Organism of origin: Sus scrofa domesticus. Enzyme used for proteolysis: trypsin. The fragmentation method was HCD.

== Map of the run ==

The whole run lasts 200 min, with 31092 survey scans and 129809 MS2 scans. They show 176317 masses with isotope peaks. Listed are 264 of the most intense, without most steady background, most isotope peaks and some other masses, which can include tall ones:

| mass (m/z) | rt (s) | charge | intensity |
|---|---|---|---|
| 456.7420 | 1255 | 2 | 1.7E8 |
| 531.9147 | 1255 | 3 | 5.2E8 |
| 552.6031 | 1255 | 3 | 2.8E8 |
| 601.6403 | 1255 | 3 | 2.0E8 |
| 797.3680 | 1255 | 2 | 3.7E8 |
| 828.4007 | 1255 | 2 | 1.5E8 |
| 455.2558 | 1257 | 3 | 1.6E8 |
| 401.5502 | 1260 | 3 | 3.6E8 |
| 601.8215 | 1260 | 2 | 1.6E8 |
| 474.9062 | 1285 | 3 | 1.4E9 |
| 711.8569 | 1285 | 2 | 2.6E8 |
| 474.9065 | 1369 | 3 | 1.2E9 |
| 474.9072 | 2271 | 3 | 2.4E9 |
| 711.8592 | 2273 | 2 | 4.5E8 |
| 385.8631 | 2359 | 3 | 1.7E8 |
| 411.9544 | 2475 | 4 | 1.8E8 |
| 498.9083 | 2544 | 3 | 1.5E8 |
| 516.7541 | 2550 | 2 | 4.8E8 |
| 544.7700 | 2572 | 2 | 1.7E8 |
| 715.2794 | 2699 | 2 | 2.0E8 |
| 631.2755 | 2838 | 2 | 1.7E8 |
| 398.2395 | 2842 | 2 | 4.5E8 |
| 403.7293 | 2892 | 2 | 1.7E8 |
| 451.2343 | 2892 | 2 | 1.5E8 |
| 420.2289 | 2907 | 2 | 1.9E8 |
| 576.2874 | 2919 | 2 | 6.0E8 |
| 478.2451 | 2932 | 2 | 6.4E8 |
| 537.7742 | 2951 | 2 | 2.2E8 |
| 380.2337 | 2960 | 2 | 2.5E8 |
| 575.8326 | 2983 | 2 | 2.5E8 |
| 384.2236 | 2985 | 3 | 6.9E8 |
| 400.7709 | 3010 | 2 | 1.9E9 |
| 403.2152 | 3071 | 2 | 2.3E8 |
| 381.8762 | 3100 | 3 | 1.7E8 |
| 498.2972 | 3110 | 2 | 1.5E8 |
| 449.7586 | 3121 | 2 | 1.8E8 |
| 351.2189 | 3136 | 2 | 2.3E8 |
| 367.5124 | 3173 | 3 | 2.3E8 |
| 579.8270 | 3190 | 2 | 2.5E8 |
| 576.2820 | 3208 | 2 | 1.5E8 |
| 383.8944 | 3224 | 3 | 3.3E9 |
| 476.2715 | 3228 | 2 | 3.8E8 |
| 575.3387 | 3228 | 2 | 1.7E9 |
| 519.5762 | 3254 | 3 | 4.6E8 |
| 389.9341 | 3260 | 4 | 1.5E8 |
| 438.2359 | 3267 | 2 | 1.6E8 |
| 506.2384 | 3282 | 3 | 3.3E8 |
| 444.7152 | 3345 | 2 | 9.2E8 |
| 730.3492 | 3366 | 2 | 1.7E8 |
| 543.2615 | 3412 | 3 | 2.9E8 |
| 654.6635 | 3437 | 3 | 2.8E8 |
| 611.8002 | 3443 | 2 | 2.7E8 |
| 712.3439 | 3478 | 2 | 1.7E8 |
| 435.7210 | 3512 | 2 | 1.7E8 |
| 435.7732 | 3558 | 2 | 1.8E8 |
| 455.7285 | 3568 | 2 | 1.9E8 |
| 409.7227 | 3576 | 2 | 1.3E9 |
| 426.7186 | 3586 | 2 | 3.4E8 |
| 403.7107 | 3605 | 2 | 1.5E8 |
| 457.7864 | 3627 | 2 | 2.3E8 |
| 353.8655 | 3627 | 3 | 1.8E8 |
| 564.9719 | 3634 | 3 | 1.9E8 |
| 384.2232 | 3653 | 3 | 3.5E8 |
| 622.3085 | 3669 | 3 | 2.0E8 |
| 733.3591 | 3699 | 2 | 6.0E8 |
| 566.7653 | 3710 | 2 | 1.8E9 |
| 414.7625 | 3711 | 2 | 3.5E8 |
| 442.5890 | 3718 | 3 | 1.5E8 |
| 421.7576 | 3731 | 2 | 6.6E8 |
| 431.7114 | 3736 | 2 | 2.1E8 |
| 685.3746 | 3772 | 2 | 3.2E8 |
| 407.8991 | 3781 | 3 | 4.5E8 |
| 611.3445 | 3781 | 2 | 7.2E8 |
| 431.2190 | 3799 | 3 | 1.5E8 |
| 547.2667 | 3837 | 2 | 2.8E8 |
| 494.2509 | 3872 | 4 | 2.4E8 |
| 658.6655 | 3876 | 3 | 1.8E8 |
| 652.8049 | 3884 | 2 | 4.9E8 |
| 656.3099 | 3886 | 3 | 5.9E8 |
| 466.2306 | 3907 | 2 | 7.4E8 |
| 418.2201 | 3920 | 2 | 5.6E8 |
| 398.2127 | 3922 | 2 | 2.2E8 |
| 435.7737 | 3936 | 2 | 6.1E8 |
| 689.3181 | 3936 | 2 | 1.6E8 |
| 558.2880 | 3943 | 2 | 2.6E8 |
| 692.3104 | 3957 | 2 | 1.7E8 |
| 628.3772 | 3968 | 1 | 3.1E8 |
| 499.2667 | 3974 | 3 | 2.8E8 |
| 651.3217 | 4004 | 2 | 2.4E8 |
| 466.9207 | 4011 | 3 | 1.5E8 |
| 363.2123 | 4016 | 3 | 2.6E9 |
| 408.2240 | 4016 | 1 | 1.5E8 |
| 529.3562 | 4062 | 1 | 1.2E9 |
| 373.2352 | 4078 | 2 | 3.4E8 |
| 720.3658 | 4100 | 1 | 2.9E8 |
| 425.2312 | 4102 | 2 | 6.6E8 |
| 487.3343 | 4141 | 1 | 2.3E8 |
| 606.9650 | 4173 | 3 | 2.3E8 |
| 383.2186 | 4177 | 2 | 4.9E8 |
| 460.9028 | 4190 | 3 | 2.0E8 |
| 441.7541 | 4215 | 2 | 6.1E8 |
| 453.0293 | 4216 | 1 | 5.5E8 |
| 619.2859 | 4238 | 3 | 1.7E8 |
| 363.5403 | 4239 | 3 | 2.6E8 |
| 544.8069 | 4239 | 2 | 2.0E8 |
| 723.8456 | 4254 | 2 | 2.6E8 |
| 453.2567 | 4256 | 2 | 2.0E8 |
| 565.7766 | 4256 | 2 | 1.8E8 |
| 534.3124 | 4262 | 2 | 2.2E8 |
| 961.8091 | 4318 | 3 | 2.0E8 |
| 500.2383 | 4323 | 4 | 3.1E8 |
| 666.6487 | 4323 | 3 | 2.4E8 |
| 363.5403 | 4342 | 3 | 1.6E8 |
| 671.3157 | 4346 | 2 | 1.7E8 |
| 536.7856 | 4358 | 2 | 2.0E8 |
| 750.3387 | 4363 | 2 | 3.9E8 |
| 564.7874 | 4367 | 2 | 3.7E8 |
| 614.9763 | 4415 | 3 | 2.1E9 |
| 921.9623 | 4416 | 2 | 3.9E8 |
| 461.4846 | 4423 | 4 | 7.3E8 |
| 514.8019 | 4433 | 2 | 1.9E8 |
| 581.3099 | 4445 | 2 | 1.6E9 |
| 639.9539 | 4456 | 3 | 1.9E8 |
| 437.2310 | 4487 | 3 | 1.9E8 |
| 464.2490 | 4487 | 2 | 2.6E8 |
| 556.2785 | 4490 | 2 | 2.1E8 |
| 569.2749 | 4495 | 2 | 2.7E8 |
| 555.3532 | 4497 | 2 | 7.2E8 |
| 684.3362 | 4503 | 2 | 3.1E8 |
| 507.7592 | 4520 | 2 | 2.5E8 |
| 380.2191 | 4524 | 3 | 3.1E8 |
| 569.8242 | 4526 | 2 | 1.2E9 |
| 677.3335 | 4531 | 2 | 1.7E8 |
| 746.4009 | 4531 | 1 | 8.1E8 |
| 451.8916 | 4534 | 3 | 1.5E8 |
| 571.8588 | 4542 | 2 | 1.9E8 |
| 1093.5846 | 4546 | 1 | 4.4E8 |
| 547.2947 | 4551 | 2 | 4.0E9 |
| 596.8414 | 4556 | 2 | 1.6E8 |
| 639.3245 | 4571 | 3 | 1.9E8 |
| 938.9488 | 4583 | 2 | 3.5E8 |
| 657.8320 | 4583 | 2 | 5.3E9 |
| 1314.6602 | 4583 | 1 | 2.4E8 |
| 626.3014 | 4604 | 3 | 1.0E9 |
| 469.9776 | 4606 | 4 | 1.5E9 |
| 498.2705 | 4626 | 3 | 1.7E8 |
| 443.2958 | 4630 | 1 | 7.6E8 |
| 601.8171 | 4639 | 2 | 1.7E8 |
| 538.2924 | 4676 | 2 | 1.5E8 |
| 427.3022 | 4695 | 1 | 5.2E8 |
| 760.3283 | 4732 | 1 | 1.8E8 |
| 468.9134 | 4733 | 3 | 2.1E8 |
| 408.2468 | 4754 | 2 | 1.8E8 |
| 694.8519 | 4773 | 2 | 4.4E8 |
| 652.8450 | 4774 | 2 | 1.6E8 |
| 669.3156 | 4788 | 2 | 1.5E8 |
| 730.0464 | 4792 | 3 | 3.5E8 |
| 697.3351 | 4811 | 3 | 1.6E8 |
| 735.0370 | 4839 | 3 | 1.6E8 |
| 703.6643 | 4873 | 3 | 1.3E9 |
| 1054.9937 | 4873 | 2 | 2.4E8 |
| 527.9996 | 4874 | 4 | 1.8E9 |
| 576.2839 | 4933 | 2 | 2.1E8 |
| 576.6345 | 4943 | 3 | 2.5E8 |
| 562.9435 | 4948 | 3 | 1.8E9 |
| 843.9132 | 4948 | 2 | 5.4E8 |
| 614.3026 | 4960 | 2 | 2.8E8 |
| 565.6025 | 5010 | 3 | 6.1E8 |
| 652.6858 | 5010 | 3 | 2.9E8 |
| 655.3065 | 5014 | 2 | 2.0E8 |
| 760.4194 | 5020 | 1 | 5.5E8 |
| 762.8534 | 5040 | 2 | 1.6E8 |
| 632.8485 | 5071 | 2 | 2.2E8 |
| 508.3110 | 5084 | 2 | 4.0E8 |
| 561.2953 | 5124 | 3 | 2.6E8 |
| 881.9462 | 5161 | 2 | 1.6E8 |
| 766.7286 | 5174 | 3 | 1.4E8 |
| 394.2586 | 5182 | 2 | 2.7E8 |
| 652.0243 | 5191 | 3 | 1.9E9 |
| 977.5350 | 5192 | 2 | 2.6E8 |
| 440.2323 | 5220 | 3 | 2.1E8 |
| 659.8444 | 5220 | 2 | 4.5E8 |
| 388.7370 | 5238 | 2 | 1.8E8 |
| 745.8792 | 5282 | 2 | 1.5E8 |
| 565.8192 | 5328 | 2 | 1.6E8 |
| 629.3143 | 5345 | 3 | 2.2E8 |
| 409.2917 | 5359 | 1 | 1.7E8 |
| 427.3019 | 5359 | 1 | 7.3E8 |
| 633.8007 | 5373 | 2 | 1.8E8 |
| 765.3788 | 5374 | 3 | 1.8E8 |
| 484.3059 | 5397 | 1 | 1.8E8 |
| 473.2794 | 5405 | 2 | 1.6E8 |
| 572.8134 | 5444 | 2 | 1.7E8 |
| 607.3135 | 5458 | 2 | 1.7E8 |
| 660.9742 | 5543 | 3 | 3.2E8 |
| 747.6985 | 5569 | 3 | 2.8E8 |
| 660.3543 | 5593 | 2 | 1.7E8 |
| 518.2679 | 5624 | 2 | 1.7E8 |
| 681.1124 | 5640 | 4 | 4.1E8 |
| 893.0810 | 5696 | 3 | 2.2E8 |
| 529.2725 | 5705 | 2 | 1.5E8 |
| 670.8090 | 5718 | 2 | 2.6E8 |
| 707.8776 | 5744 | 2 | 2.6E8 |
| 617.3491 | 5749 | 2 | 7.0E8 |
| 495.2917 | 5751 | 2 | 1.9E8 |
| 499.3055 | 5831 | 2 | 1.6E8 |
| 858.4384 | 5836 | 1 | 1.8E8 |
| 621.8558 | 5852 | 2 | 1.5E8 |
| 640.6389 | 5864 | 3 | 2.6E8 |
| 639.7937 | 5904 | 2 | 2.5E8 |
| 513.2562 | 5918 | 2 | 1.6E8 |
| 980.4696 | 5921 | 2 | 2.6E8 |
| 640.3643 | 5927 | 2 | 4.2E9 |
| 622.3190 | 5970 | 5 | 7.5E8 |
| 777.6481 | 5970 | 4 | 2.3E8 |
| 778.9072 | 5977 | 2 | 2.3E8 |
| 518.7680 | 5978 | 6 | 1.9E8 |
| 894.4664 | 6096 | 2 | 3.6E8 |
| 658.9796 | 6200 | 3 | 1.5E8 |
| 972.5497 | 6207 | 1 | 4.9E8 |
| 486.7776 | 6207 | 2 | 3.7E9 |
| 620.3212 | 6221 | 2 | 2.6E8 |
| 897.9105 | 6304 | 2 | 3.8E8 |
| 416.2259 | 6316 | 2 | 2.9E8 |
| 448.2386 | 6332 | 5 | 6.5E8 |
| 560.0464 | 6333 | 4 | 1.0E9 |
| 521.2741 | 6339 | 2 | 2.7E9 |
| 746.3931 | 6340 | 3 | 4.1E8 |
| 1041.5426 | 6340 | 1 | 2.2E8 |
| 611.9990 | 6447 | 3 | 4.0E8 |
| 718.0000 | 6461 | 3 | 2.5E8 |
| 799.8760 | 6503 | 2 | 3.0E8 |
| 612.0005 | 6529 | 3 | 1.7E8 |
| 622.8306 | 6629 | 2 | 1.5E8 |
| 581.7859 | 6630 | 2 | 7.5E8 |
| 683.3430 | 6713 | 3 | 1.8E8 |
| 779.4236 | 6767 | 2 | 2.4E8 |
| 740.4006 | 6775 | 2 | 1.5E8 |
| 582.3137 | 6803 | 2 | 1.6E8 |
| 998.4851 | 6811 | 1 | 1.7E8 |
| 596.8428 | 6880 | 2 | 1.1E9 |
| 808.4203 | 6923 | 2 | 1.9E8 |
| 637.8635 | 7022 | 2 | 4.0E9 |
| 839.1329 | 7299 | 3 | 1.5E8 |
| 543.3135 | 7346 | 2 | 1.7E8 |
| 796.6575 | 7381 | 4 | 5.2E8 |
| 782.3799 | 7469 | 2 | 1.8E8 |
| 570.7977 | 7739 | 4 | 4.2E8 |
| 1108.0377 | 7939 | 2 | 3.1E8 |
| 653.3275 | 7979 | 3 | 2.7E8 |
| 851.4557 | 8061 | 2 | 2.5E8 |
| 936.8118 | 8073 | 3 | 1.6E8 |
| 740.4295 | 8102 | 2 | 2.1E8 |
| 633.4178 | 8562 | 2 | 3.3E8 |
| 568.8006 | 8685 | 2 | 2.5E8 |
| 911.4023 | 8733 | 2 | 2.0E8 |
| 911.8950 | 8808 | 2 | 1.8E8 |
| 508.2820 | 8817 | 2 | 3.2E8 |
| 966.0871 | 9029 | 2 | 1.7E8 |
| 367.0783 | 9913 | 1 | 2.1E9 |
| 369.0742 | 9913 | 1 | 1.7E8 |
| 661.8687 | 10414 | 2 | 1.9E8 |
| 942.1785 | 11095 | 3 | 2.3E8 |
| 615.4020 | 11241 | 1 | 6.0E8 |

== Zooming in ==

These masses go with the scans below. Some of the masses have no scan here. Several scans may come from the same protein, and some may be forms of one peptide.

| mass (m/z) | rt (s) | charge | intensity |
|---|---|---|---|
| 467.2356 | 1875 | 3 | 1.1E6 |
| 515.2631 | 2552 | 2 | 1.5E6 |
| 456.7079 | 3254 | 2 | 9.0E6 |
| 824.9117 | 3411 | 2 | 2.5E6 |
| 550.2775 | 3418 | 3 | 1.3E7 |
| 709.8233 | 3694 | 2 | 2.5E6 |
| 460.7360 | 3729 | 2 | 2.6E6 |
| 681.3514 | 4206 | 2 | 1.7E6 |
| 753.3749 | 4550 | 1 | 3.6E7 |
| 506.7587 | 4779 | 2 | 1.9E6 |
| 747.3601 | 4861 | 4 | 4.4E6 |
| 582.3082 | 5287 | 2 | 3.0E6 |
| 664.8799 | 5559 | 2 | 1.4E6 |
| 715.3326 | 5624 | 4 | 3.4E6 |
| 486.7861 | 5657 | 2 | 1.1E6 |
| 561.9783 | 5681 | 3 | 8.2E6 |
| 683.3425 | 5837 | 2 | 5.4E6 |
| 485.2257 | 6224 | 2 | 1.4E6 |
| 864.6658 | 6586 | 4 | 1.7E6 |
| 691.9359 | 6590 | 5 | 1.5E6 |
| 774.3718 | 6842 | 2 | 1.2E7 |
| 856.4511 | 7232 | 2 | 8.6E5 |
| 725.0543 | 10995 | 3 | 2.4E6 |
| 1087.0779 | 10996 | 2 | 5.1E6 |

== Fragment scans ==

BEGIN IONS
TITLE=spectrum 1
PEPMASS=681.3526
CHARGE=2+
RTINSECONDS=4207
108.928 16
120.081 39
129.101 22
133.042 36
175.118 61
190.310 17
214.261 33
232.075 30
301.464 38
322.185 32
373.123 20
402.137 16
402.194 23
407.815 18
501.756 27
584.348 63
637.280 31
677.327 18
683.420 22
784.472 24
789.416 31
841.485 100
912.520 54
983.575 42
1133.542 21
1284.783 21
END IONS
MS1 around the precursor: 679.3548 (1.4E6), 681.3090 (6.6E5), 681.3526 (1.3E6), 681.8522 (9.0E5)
Plausible peptides:
- FAC(+57.02)AAGTVPAAAVR (prob. 99%)
From: Fibronectin type-III domain-containing protein (A0A8D1UU22)
Marked peaks: imm F at 120.081, imm C(cam) at 133.042, y1 at 175.118, internal-AC(+57.02) at 232.075, y6 at 584.348, y7 at 683.420, y8 at 784.472, y9 at 841.485, y10 at 912.520, y11 at 983.575

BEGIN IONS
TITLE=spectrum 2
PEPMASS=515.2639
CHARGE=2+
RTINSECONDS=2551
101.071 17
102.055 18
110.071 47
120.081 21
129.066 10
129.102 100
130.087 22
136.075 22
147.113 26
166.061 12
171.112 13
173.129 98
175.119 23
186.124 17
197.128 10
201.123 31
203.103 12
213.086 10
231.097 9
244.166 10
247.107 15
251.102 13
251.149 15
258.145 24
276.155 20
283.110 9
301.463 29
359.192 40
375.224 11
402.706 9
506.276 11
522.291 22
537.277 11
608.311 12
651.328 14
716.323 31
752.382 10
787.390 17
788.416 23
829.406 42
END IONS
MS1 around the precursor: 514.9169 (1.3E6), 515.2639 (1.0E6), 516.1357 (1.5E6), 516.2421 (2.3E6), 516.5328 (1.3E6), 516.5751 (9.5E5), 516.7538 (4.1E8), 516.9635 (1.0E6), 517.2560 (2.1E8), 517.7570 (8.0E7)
Plausible peptides:
- TVLGANDPDK (prob. 90%)
From: Sterol-4-alpha-carboxylate 3-dehydrogenase, decarboxylating (NSDHL, A0A8D0PJG2)
Marked peaks: y1-H2O at 129.102, y1-NH3 at 130.087, y1 at 147.113, a2 at 173.129, b2 at 201.123, y3 at 359.192, y7 at 716.323, y8 at 829.406

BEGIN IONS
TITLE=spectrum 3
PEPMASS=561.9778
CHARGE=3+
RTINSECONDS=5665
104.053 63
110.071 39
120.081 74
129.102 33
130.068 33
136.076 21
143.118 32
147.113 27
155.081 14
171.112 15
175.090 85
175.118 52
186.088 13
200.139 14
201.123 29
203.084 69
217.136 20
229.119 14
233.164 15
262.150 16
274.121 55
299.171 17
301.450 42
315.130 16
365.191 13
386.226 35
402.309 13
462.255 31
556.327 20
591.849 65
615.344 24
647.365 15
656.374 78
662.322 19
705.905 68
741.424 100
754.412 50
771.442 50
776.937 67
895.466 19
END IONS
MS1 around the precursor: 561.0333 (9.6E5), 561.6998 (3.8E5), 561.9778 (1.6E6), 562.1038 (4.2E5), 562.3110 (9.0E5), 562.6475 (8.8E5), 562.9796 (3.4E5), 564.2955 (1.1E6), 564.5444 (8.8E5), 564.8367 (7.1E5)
Plausible peptides:
- MAAVEANLLPETLRR (prob. 99%)
From: Serpin domain-containing protein (LOC396684, F1SCC7)
Marked peaks: imm M at 104.053, internal-AV-CO at 143.118, internal-AV at 171.112, a2 at 175.090, y1 at 175.118, internal-AN at 186.088, internal-VE-CO at 201.123, b2 at 203.084, internal-VE at 229.119, b3 at 274.121, internal-ANL at 299.171, internal-EAN at 315.130, y6++ at 386.226, y9++ at 556.327, y10++ at 591.849, y11-H2O++ at 647.365, y11++ at 656.374, y12++ at 705.905, y13++ at 741.424, y6-NH3 at 754.412, y6 at 771.442, y14++ at 776.937, b9-H2O at 895.466

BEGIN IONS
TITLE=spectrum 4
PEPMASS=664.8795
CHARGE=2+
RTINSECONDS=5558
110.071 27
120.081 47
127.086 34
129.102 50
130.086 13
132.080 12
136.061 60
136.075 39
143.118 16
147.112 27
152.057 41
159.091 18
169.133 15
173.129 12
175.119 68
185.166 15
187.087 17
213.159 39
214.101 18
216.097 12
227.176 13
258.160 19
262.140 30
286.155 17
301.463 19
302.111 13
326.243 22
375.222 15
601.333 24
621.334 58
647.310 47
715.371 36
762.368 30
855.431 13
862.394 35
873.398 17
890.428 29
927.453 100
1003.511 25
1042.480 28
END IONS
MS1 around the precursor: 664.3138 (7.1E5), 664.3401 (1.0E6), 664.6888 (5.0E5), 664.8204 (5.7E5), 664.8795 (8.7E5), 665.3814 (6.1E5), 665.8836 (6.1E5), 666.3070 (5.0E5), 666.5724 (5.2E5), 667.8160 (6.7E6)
Plausible peptides:
- VLLLQGTDSLNR (prob. 90%)
From: Vesicle transport through interaction with t-SNAREs homolog 1B (A0A8D1J2Q3)
Marked peaks: y1 at 175.119, a2 at 185.166, b2 at 213.159, b3 at 326.243, y7 at 762.368, y8-NH3 at 873.398, y8 at 890.428, y9 at 1003.511

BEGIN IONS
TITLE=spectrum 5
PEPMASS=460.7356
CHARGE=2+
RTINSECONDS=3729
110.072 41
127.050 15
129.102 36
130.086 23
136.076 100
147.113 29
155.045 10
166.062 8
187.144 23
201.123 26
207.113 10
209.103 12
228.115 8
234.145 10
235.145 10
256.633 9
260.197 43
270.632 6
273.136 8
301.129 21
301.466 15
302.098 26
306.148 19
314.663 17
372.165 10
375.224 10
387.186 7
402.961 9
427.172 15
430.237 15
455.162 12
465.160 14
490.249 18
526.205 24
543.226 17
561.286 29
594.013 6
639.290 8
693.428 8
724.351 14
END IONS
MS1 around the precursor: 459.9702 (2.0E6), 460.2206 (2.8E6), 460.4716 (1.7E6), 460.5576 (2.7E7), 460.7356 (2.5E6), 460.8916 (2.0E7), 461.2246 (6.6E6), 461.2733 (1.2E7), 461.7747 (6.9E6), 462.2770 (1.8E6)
Plausible peptides: no confident match

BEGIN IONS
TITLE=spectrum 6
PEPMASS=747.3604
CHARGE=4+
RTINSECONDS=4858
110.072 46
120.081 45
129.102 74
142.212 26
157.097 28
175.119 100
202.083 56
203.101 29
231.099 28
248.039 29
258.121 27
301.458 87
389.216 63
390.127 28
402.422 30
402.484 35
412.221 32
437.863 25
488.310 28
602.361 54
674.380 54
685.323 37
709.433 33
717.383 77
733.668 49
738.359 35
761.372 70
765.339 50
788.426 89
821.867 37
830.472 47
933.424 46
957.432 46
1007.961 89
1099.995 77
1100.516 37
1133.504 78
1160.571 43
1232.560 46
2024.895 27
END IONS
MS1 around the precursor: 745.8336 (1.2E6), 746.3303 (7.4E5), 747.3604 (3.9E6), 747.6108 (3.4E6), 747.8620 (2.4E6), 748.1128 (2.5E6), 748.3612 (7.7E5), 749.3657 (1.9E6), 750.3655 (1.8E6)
Plausible peptides:
- KTFPTVNPSTGDVIC(+57.02)HVAEGDKEDVDR (prob. 99%)
From: Aldehyde dehydrogenase, mitochondrial (ALDH2, Q2XQV4)
Marked peaks: imm H at 110.072, imm F at 120.081, y1 at 175.119, y3 at 389.216, b6 at 674.380, y12++ at 685.323, y20+++ at 733.668, y6 at 761.372, y13++ at 765.339, b7 at 788.426, y14++ at 821.867, y8 at 933.424, y17++ at 957.432, y18++ at 1007.961, y20++ at 1099.995, y10 at 1133.504, y11 at 1232.560

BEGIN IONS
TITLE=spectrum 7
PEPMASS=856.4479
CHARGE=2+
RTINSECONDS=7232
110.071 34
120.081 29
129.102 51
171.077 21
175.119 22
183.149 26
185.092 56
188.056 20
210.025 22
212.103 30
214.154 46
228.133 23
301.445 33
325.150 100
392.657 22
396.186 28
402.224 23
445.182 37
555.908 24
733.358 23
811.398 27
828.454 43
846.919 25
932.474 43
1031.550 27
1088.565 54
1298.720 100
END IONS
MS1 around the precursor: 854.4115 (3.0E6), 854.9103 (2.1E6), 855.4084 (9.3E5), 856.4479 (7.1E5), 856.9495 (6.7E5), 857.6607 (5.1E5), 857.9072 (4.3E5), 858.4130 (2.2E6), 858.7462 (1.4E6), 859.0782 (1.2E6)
Plausible peptides:
- (+42.01)-AAASAPLGVSLQEATQR (prob. 90%)
From: GDP-fucose pyrophosphorylase domain-containing protein (A0A4X1UG05)
Marked peaks: y1 at 175.119, b2 at 185.092, a3 at 228.133, b4-H2O at 325.150, b5-H2O at 396.186, y8 at 932.474, y9 at 1031.550, y10 at 1088.565, y12 at 1298.720

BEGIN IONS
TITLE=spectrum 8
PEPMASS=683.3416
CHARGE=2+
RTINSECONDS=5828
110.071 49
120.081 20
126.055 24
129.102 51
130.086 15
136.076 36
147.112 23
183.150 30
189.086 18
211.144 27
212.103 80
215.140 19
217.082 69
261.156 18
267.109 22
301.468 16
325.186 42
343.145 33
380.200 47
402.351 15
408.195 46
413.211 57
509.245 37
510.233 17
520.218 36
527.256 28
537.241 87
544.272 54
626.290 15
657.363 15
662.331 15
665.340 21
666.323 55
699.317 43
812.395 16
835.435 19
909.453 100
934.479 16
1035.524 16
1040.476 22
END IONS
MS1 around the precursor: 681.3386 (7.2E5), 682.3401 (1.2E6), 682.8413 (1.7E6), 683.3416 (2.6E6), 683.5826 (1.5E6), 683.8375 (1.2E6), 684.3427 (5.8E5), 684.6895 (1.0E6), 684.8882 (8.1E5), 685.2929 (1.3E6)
Plausible peptides:
- LPNMPLSGMYNK as its M+1 isotope (prob. 99%)
From: Ubiquitin domain-containing protein UBFD1 (A0A4X1UX62)
Marked peaks: y1-H2O at 129.102, y1-NH3 at 130.086, imm Y at 136.076, y1 at 147.112, a2 at 183.150, b2 at 211.144, y2 at 261.156, b3 at 325.186, internal-PNM at 343.145, y11++ at 626.290, y6 at 699.317, y7 at 812.395, y8 at 909.453, y9 at 1040.476

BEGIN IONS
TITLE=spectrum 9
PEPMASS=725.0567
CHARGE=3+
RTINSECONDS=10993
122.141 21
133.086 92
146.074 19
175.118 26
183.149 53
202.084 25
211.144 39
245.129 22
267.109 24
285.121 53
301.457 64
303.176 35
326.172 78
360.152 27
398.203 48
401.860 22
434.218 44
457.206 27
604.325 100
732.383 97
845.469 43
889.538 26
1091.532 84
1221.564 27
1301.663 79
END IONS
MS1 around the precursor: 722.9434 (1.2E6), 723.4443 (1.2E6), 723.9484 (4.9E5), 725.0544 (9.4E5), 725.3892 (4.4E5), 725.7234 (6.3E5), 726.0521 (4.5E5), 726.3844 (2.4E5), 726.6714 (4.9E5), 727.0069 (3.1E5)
Plausible peptides:
- NSTIVFPLPIDMLQGIMGAR (prob. 90%)
From: Stomatin (STOM, A0A4X1UP22)
Marked peaks: y1 at 175.118, internal-PL-CO at 183.149, b2 at 202.084, internal-PL at 211.144, internal-FP at 245.129, b3-H2O at 285.121, y3 at 303.176, internal-PID at 326.172, b4-H2O at 398.203, y4 at 434.218, y6 at 604.325, y7 at 732.383, y8 at 845.469, y10 at 1091.532, y12 at 1301.663

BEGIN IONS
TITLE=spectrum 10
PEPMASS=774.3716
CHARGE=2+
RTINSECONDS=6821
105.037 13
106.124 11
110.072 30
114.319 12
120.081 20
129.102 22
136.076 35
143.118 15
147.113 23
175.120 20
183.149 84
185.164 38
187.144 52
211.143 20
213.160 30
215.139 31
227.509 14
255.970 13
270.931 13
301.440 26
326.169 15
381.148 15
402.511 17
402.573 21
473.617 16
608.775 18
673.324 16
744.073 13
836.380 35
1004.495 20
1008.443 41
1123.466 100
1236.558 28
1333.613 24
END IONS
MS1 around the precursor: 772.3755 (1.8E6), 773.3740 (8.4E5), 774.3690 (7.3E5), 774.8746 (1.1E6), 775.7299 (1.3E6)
Plausible peptides:
- TLPIDGDYFSYTR (prob. 99%)
From: Aldehyde dehydrogenase, mitochondrial (ALDH2, Q2XQV4)
Marked peaks: imm F at 120.081, imm Y at 136.076, y1 at 175.120, internal-LP-CO at 183.149, a2 at 187.144, internal-LP at 211.143, b2 at 215.139, internal-PID at 326.169, y5 at 673.324, y6 at 836.380, y8 at 1008.443, y9 at 1123.466, y10 at 1236.558, y11 at 1333.613

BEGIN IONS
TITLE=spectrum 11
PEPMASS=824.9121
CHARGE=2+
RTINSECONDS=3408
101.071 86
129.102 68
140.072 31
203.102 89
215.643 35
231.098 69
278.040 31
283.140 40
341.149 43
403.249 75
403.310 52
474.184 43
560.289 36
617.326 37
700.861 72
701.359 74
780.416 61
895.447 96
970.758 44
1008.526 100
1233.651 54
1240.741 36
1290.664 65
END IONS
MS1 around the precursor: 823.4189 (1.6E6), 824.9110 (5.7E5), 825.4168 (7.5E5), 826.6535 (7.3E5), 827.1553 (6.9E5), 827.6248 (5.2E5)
Plausible peptides:
- TEQGPQIDETQFKK (prob. 90%)
From: Aldehyde dehydrogenase, mitochondrial (ALDH2, Q2XQV4)
Marked peaks: imm Q at 101.071, y1-H2O at 129.102, a2 at 203.102, b2 at 231.098, internal-QGP at 283.140, b3-H2O at 341.149, internal-DETQ at 474.184, y9-NH3++ at 560.289, y10++ at 617.326, y12-H2O++ at 700.861, y12-NH3++ at 701.359, y6 at 780.416, y7 at 895.447, y8 at 1008.526, y10 at 1233.651, y11 at 1290.664

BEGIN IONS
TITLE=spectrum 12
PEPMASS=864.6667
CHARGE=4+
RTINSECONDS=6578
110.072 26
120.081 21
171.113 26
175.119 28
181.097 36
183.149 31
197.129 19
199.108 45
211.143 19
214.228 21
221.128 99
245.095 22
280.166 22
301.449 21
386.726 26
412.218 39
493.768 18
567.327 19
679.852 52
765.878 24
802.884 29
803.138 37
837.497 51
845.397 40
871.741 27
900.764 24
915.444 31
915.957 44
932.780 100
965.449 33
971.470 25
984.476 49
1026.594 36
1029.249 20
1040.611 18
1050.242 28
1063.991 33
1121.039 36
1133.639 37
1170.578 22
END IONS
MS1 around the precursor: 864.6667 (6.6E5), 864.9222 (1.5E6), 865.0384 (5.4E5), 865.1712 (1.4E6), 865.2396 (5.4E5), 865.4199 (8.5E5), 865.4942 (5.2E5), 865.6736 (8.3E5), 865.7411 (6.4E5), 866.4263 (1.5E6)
Plausible peptides:
- TFPTVNPSTGDVIC(+57.02)HVAEGDKEDVDRAVEAAR (prob. 90%)
From: Aldehyde dehydrogenase, mitochondrial (ALDH2, Q2XQV4)
Marked peaks: imm H at 110.072, imm F at 120.081, y1 at 175.119, a2 at 221.128, y7++ at 386.726, internal-PTVN at 412.218, y9++ at 493.768, y12++ at 679.852, y14++ at 765.878, y17++ at 915.444, y26+++ at 932.780, b10-H2O at 984.476, y19++ at 1063.991

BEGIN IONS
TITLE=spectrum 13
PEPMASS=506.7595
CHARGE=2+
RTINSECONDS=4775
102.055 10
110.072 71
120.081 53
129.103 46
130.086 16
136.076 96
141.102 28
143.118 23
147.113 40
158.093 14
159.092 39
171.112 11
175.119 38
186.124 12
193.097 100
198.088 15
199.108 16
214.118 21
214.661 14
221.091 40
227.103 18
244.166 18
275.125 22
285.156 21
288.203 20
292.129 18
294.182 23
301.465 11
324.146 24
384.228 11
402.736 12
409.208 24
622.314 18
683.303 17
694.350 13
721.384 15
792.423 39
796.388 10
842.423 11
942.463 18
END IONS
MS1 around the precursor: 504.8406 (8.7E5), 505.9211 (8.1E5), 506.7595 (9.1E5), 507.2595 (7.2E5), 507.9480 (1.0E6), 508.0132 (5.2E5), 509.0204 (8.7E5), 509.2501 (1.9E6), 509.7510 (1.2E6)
Plausible peptides:
- GYAVNVFDK (prob. 99%)
From: Sterol-4-alpha-carboxylate 3-dehydrogenase, decarboxylating (NSDHL, A0A8D0PJG2)
Marked peaks: imm F at 120.081, y1-H2O at 129.103, y1-NH3 at 130.086, imm Y at 136.076, internal-AV-CO at 143.118, y1 at 147.113, internal-AV at 171.112, internal-VN-CO at 186.124, a2 at 193.097, internal-VN at 214.118, b2 at 221.091, internal-AVN at 285.156, b3 at 292.129, y3 at 409.208, y5 at 622.314, y6 at 721.384, y7 at 792.423

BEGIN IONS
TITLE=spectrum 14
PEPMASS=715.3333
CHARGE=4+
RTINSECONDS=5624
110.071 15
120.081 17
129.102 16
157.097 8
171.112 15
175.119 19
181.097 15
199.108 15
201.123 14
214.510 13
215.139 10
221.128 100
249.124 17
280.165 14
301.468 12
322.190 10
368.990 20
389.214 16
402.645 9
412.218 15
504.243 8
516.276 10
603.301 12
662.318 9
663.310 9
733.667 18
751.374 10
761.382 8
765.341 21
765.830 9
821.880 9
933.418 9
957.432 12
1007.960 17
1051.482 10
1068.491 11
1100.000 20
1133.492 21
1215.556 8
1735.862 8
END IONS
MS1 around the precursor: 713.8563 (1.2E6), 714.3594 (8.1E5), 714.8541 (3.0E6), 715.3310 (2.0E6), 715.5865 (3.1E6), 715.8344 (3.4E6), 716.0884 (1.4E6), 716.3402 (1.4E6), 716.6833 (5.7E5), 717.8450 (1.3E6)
Relative to scan 6, the neutral mass is about 128.11 Da lighter. The peaks in common include that scan's y8, y10, y13++, y14++, y17++, y18++, y20++ and y20+++.
Plausible peptides:
- TFPTVNPSTGDVIC(+57.02)HVAEGDKEDVDR (prob. 99%)
From: Aldehyde dehydrogenase, mitochondrial (ALDH2, Q2XQV4)
Marked peaks: imm H at 110.071, imm F at 120.081, internal-VA at 171.112, y1 at 175.119, internal-PT-H2O at 181.097, internal-PT at 199.108, internal-TV at 201.123, a2 at 221.128, b2 at 249.124, y3 at 389.214, internal-PTVN at 412.218, y4 at 504.243, y20+++ at 733.667, y6 at 761.382, y13++ at 765.341, y14++ at 821.880, y8 at 933.418, y17++ at 957.432, y18++ at 1007.960, y19++ at 1051.482, y20++ at 1100.000, y10 at 1133.492, y11-NH3 at 1215.556

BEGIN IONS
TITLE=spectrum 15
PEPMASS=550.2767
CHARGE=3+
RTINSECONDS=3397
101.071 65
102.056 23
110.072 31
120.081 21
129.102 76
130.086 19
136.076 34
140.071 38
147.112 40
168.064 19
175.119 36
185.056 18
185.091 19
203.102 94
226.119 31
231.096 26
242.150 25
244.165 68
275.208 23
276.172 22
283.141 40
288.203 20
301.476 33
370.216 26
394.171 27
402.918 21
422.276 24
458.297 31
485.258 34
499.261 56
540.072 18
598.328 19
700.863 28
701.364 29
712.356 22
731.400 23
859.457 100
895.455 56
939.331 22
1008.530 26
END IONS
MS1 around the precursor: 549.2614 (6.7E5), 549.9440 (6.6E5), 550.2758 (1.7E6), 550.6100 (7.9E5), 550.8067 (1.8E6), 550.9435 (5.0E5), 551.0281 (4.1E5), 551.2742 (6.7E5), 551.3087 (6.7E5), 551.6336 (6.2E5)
Same neutral mass as scan 11, in a different charge state and at about the same time. Shared peaks include scan 11's b2, y7 and y8.
Plausible peptides:
- TEQGPQIDETQFKK (prob. 90%)
From: Aldehyde dehydrogenase, mitochondrial (ALDH2, Q2XQV4)
Marked peaks: imm Q at 101.071, imm E at 102.056, imm F at 120.081, y1-H2O at 129.102, y1-NH3 at 130.086, y1 at 147.112, a2 at 203.102, b2 at 231.096, y2 at 275.208, internal-QGP at 283.141, y3 at 422.276, y12-H2O++ at 700.863, y12-NH3++ at 701.364, y7 at 895.455, y8 at 1008.530

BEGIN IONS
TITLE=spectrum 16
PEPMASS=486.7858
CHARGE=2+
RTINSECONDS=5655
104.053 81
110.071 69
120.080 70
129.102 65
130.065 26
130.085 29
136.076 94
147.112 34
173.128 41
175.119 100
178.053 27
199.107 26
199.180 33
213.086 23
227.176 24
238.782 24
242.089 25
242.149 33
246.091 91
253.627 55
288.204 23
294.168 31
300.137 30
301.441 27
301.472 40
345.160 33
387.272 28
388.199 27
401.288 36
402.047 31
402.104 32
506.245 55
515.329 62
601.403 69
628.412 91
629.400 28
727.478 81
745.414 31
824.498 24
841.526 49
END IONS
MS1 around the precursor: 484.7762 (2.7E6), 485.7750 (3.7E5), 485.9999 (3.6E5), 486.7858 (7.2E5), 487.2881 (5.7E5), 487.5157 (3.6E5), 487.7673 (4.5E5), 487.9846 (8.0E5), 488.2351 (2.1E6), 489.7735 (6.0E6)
Plausible peptides:
- MNVLQIVR (prob. 99%)
From: NADH dehydrogenase [ubiquinone] 1 beta subcomplex subunit 1 (A0A480JM54)
Marked peaks: imm M at 104.053, y1 at 175.119, b2 at 246.091, b3 at 345.160, y3 at 387.272, y4 at 515.329, y5 at 628.412, y6 at 727.478, y7-NH3 at 824.498, y7 at 841.526

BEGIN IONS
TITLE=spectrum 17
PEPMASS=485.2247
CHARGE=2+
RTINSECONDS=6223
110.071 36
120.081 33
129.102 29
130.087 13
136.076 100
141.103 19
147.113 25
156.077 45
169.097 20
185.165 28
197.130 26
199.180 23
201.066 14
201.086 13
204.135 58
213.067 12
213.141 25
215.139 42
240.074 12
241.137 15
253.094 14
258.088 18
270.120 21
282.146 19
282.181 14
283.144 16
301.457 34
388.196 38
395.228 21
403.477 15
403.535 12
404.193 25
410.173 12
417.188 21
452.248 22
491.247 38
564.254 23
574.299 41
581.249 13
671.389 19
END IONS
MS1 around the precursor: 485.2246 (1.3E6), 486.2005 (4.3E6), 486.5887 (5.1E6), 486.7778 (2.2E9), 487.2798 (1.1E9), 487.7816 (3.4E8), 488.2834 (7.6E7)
Plausible peptides:
- ELYFFNH (prob. 95%)
From: Caspase-3 (CASP3, A0A0B8RTV8)
Marked peaks: imm H at 110.071, imm F at 120.081, imm Y at 136.076, y1 at 156.077, a2 at 215.139, y2-NH3 at 253.094, y2 at 270.120, y3 at 417.188, y4 at 564.254

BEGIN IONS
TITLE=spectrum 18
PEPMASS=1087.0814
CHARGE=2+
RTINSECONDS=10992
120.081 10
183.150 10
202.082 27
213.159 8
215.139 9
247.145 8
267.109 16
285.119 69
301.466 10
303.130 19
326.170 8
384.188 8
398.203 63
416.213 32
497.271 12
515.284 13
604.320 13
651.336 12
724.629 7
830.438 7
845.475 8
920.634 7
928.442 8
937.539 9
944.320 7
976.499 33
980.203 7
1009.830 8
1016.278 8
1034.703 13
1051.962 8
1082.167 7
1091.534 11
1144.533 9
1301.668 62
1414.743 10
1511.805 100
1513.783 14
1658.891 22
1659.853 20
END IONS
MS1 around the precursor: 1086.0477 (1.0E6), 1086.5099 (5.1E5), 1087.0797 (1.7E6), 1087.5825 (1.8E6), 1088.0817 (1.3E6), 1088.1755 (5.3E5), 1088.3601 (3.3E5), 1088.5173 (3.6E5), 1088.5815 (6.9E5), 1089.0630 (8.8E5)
The same neutral mass as scan 9, in a different charge state and at about the same time. The peaks in common include that scan's b2, y6, y8, y10 and y12.
Plausible peptides:
- NSTIVFPLPIDMLQGIMGAR (prob. 99%)
From: Stomatin (STOM, A0A4X1UP22)
Marked peaks: imm F at 120.081, b2 at 202.082, internal-IV at 213.159, internal-TI at 215.139, internal-VF at 247.145, b3-H2O at 285.119, b3 at 303.130, internal-PID at 326.170, b4-H2O at 398.203, b4 at 416.213, b5-H2O at 497.271, b5 at 515.284, y6 at 604.320, y12++ at 651.336, y8 at 845.475, y9 at 976.499, y10 at 1091.534, y12 at 1301.668, y13 at 1414.743, y14 at 1511.805, y15 at 1658.891

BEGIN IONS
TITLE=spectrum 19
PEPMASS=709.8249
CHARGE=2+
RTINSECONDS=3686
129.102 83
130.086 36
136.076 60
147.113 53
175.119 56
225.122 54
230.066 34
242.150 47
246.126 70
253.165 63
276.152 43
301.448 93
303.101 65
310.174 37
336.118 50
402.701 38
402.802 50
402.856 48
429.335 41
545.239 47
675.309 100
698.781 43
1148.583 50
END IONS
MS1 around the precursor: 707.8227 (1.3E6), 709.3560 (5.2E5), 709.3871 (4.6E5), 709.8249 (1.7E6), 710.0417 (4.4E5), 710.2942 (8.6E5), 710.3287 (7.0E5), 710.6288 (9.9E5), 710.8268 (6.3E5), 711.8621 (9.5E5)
Plausible peptides: no peptide assigned

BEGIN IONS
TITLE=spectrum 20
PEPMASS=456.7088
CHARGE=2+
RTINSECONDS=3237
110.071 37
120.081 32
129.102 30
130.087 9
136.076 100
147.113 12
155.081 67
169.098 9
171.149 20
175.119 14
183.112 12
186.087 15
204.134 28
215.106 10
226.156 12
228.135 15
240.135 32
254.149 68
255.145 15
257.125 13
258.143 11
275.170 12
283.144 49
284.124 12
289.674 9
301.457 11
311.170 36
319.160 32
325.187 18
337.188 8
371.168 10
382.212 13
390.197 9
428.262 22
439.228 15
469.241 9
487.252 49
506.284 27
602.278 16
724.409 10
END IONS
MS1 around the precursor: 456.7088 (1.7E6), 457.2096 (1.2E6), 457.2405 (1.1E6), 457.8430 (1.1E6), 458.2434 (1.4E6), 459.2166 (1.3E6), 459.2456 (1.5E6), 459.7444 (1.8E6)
Plausible peptides:
- YPFDADGK (prob. 95%)
From: C2H2-type domain-containing protein (A0A8D0QGE4)
Marked peaks: imm F at 120.081, y1-H2O at 129.102, y1-NH3 at 130.087, imm Y at 136.076, y1 at 147.113, y2 at 204.134, y3 at 319.160, y4 at 390.197

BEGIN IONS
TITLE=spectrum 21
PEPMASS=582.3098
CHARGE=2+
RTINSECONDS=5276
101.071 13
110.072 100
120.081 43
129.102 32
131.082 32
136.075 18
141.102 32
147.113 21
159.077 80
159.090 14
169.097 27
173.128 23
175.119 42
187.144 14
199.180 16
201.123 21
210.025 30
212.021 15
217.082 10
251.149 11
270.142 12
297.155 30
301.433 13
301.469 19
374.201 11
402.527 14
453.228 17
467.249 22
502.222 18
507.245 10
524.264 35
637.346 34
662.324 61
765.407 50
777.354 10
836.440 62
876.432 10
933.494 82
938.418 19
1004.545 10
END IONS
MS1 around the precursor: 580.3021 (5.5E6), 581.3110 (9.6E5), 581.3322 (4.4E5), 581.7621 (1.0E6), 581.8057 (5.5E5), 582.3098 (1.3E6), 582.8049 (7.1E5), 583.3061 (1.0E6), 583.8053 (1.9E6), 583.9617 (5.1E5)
Plausible peptides:
- SAAPAQLAFMR as its M+1 isotope (prob. 99%)
From: Fibronectin type-III domain-containing protein (A0A8D1UU22)
Marked peaks: imm Q at 101.071, imm F at 120.081, a2 at 131.082, internal-AP-CO at 141.102, b2 at 159.077, internal-AP at 169.097, y1 at 175.119, internal-PAQ at 297.155, y3 at 453.228, y8++ at 467.249, y4-NH3 at 507.245, y4 at 524.264, y5 at 637.346, y6 at 765.407, y7 at 836.440, y8 at 933.494, y9 at 1004.545

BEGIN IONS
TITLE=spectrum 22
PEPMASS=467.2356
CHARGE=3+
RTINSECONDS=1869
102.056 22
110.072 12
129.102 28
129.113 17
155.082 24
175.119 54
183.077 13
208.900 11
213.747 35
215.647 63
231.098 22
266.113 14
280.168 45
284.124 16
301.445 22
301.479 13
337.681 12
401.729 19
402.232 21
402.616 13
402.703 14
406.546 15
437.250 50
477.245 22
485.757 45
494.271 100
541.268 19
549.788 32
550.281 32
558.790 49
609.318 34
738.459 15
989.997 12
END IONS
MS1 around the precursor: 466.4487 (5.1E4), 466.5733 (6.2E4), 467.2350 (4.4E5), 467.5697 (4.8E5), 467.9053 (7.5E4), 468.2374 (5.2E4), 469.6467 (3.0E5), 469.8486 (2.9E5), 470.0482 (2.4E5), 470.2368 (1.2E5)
Plausible peptides:
- (-17.03)-QATENAKDEVRR (prob. 99%)
From: Elongation factor 1-gamma (EEF1G, Q29387)
Marked peaks: imm E at 102.056, imm R at 129.113, a2 at 155.082, y1 at 175.119, b2 at 183.077, y3++ at 215.647, internal-TE at 231.098, b3-H2O at 266.113, y4++ at 280.168, b3 at 284.124, y5++ at 337.681, y6++ at 401.729, y10+++ at 406.546, y7++ at 437.250, y8-NH3++ at 485.757, y8++ at 494.271, y9-H2O++ at 549.788, y9-NH3++ at 550.281, y9++ at 558.790, y10++ at 609.318

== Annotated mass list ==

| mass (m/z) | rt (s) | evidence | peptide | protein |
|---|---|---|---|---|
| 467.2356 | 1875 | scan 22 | (-17.03)-QATENAKDEVRR | EEF1G |
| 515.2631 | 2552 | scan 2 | TVLGANDPDK | NSDHL |
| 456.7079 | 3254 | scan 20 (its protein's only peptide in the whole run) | YPFDADGK | C2H2-type domain-containing protein (A0A8D0QGE4) (rests on one peptide) |
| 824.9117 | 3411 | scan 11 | TEQGPQIDETQFKK | ALDH2 |
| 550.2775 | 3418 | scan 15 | TEQGPQIDETQFKK | ALDH2 |
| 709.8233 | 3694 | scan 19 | unknown | - |
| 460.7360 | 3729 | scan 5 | unknown | - |
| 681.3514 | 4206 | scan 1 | FAC(+57.02)AAGTVPAAAVR | Fibronectin type-III domain-containing protein (A0A8D1UU22) |
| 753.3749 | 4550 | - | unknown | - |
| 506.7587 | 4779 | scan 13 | GYAVNVFDK | NSDHL |
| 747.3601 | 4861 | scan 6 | KTFPTVNPSTGDVIC(+57.02)HVAEGDKEDVDR | ALDH2 |
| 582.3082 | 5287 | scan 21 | SAAPAQLAFMR as its M+1 isotope | Fibronectin type-III domain-containing protein (A0A8D1UU22) |
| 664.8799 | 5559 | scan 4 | VLLLQGTDSLNR | Vesicle transport through interaction with t-SNAREs homolog 1B (A0A8D1J2Q3) |
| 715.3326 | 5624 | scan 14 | TFPTVNPSTGDVIC(+57.02)HVAEGDKEDVDR | ALDH2 |
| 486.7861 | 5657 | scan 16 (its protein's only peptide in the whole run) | MNVLQIVR | NADH dehydrogenase [ubiquinone] 1 beta subcomplex subunit 1 (A0A480JM54) (rests on one peptide) |
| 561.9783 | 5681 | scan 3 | MAAVEANLLPETLRR | Serpin domain-containing protein (F1SCC7) |
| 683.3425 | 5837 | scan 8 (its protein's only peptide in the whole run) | LPNMPLSGMYNK as its M+1 isotope | Ubiquitin domain-containing protein UBFD1 (A0A4X1UX62) (rests on one peptide) |
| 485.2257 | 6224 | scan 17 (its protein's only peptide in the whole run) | ELYFFNH | CASP3 (rests on one peptide) |
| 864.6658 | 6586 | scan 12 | TFPTVNPSTGDVIC(+57.02)HVAEGDKEDVDRAVEAAR | ALDH2 |
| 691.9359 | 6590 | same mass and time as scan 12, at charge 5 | TFPTVNPSTGDVIC(+57.02)HVAEGDKEDVDRAVEAAR | ALDH2 |
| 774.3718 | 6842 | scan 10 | TLPIDGDYFSYTR | ALDH2 |
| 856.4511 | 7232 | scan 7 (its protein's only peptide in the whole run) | (+42.01)-AAASAPLGVSLQEATQR | GDP-fucose pyrophosphorylase domain-containing protein (A0A4X1UG05) (rests on one peptide) |
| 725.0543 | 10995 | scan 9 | NSTIVFPLPIDMLQGIMGAR | STOM |
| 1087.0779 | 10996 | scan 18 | NSTIVFPLPIDMLQGIMGAR | STOM |

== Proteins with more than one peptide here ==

- Scans 1 and 21: 2 peptides of Fibronectin type-III domain-containing protein (A0A8D1UU22). These scans cover residues 1163-1176 and 2004-2014 of its 2099 residues.
- Scans 2 and 13: 2 peptides of Sterol-4-alpha-carboxylate 3-dehydrogenase, decarboxylating (NSDHL, A0A8D0PJG2). These scans cover residues 61-69 and 182-191 of its 373 residues.
- Scans 6, 10, 11, 12, 14 and 15: 5 peptides of Aldehyde dehydrogenase, mitochondrial (ALDH2, Q2XQV4). These scans cover residues 56-88, 164-176 and 360-373 of its 521 residues.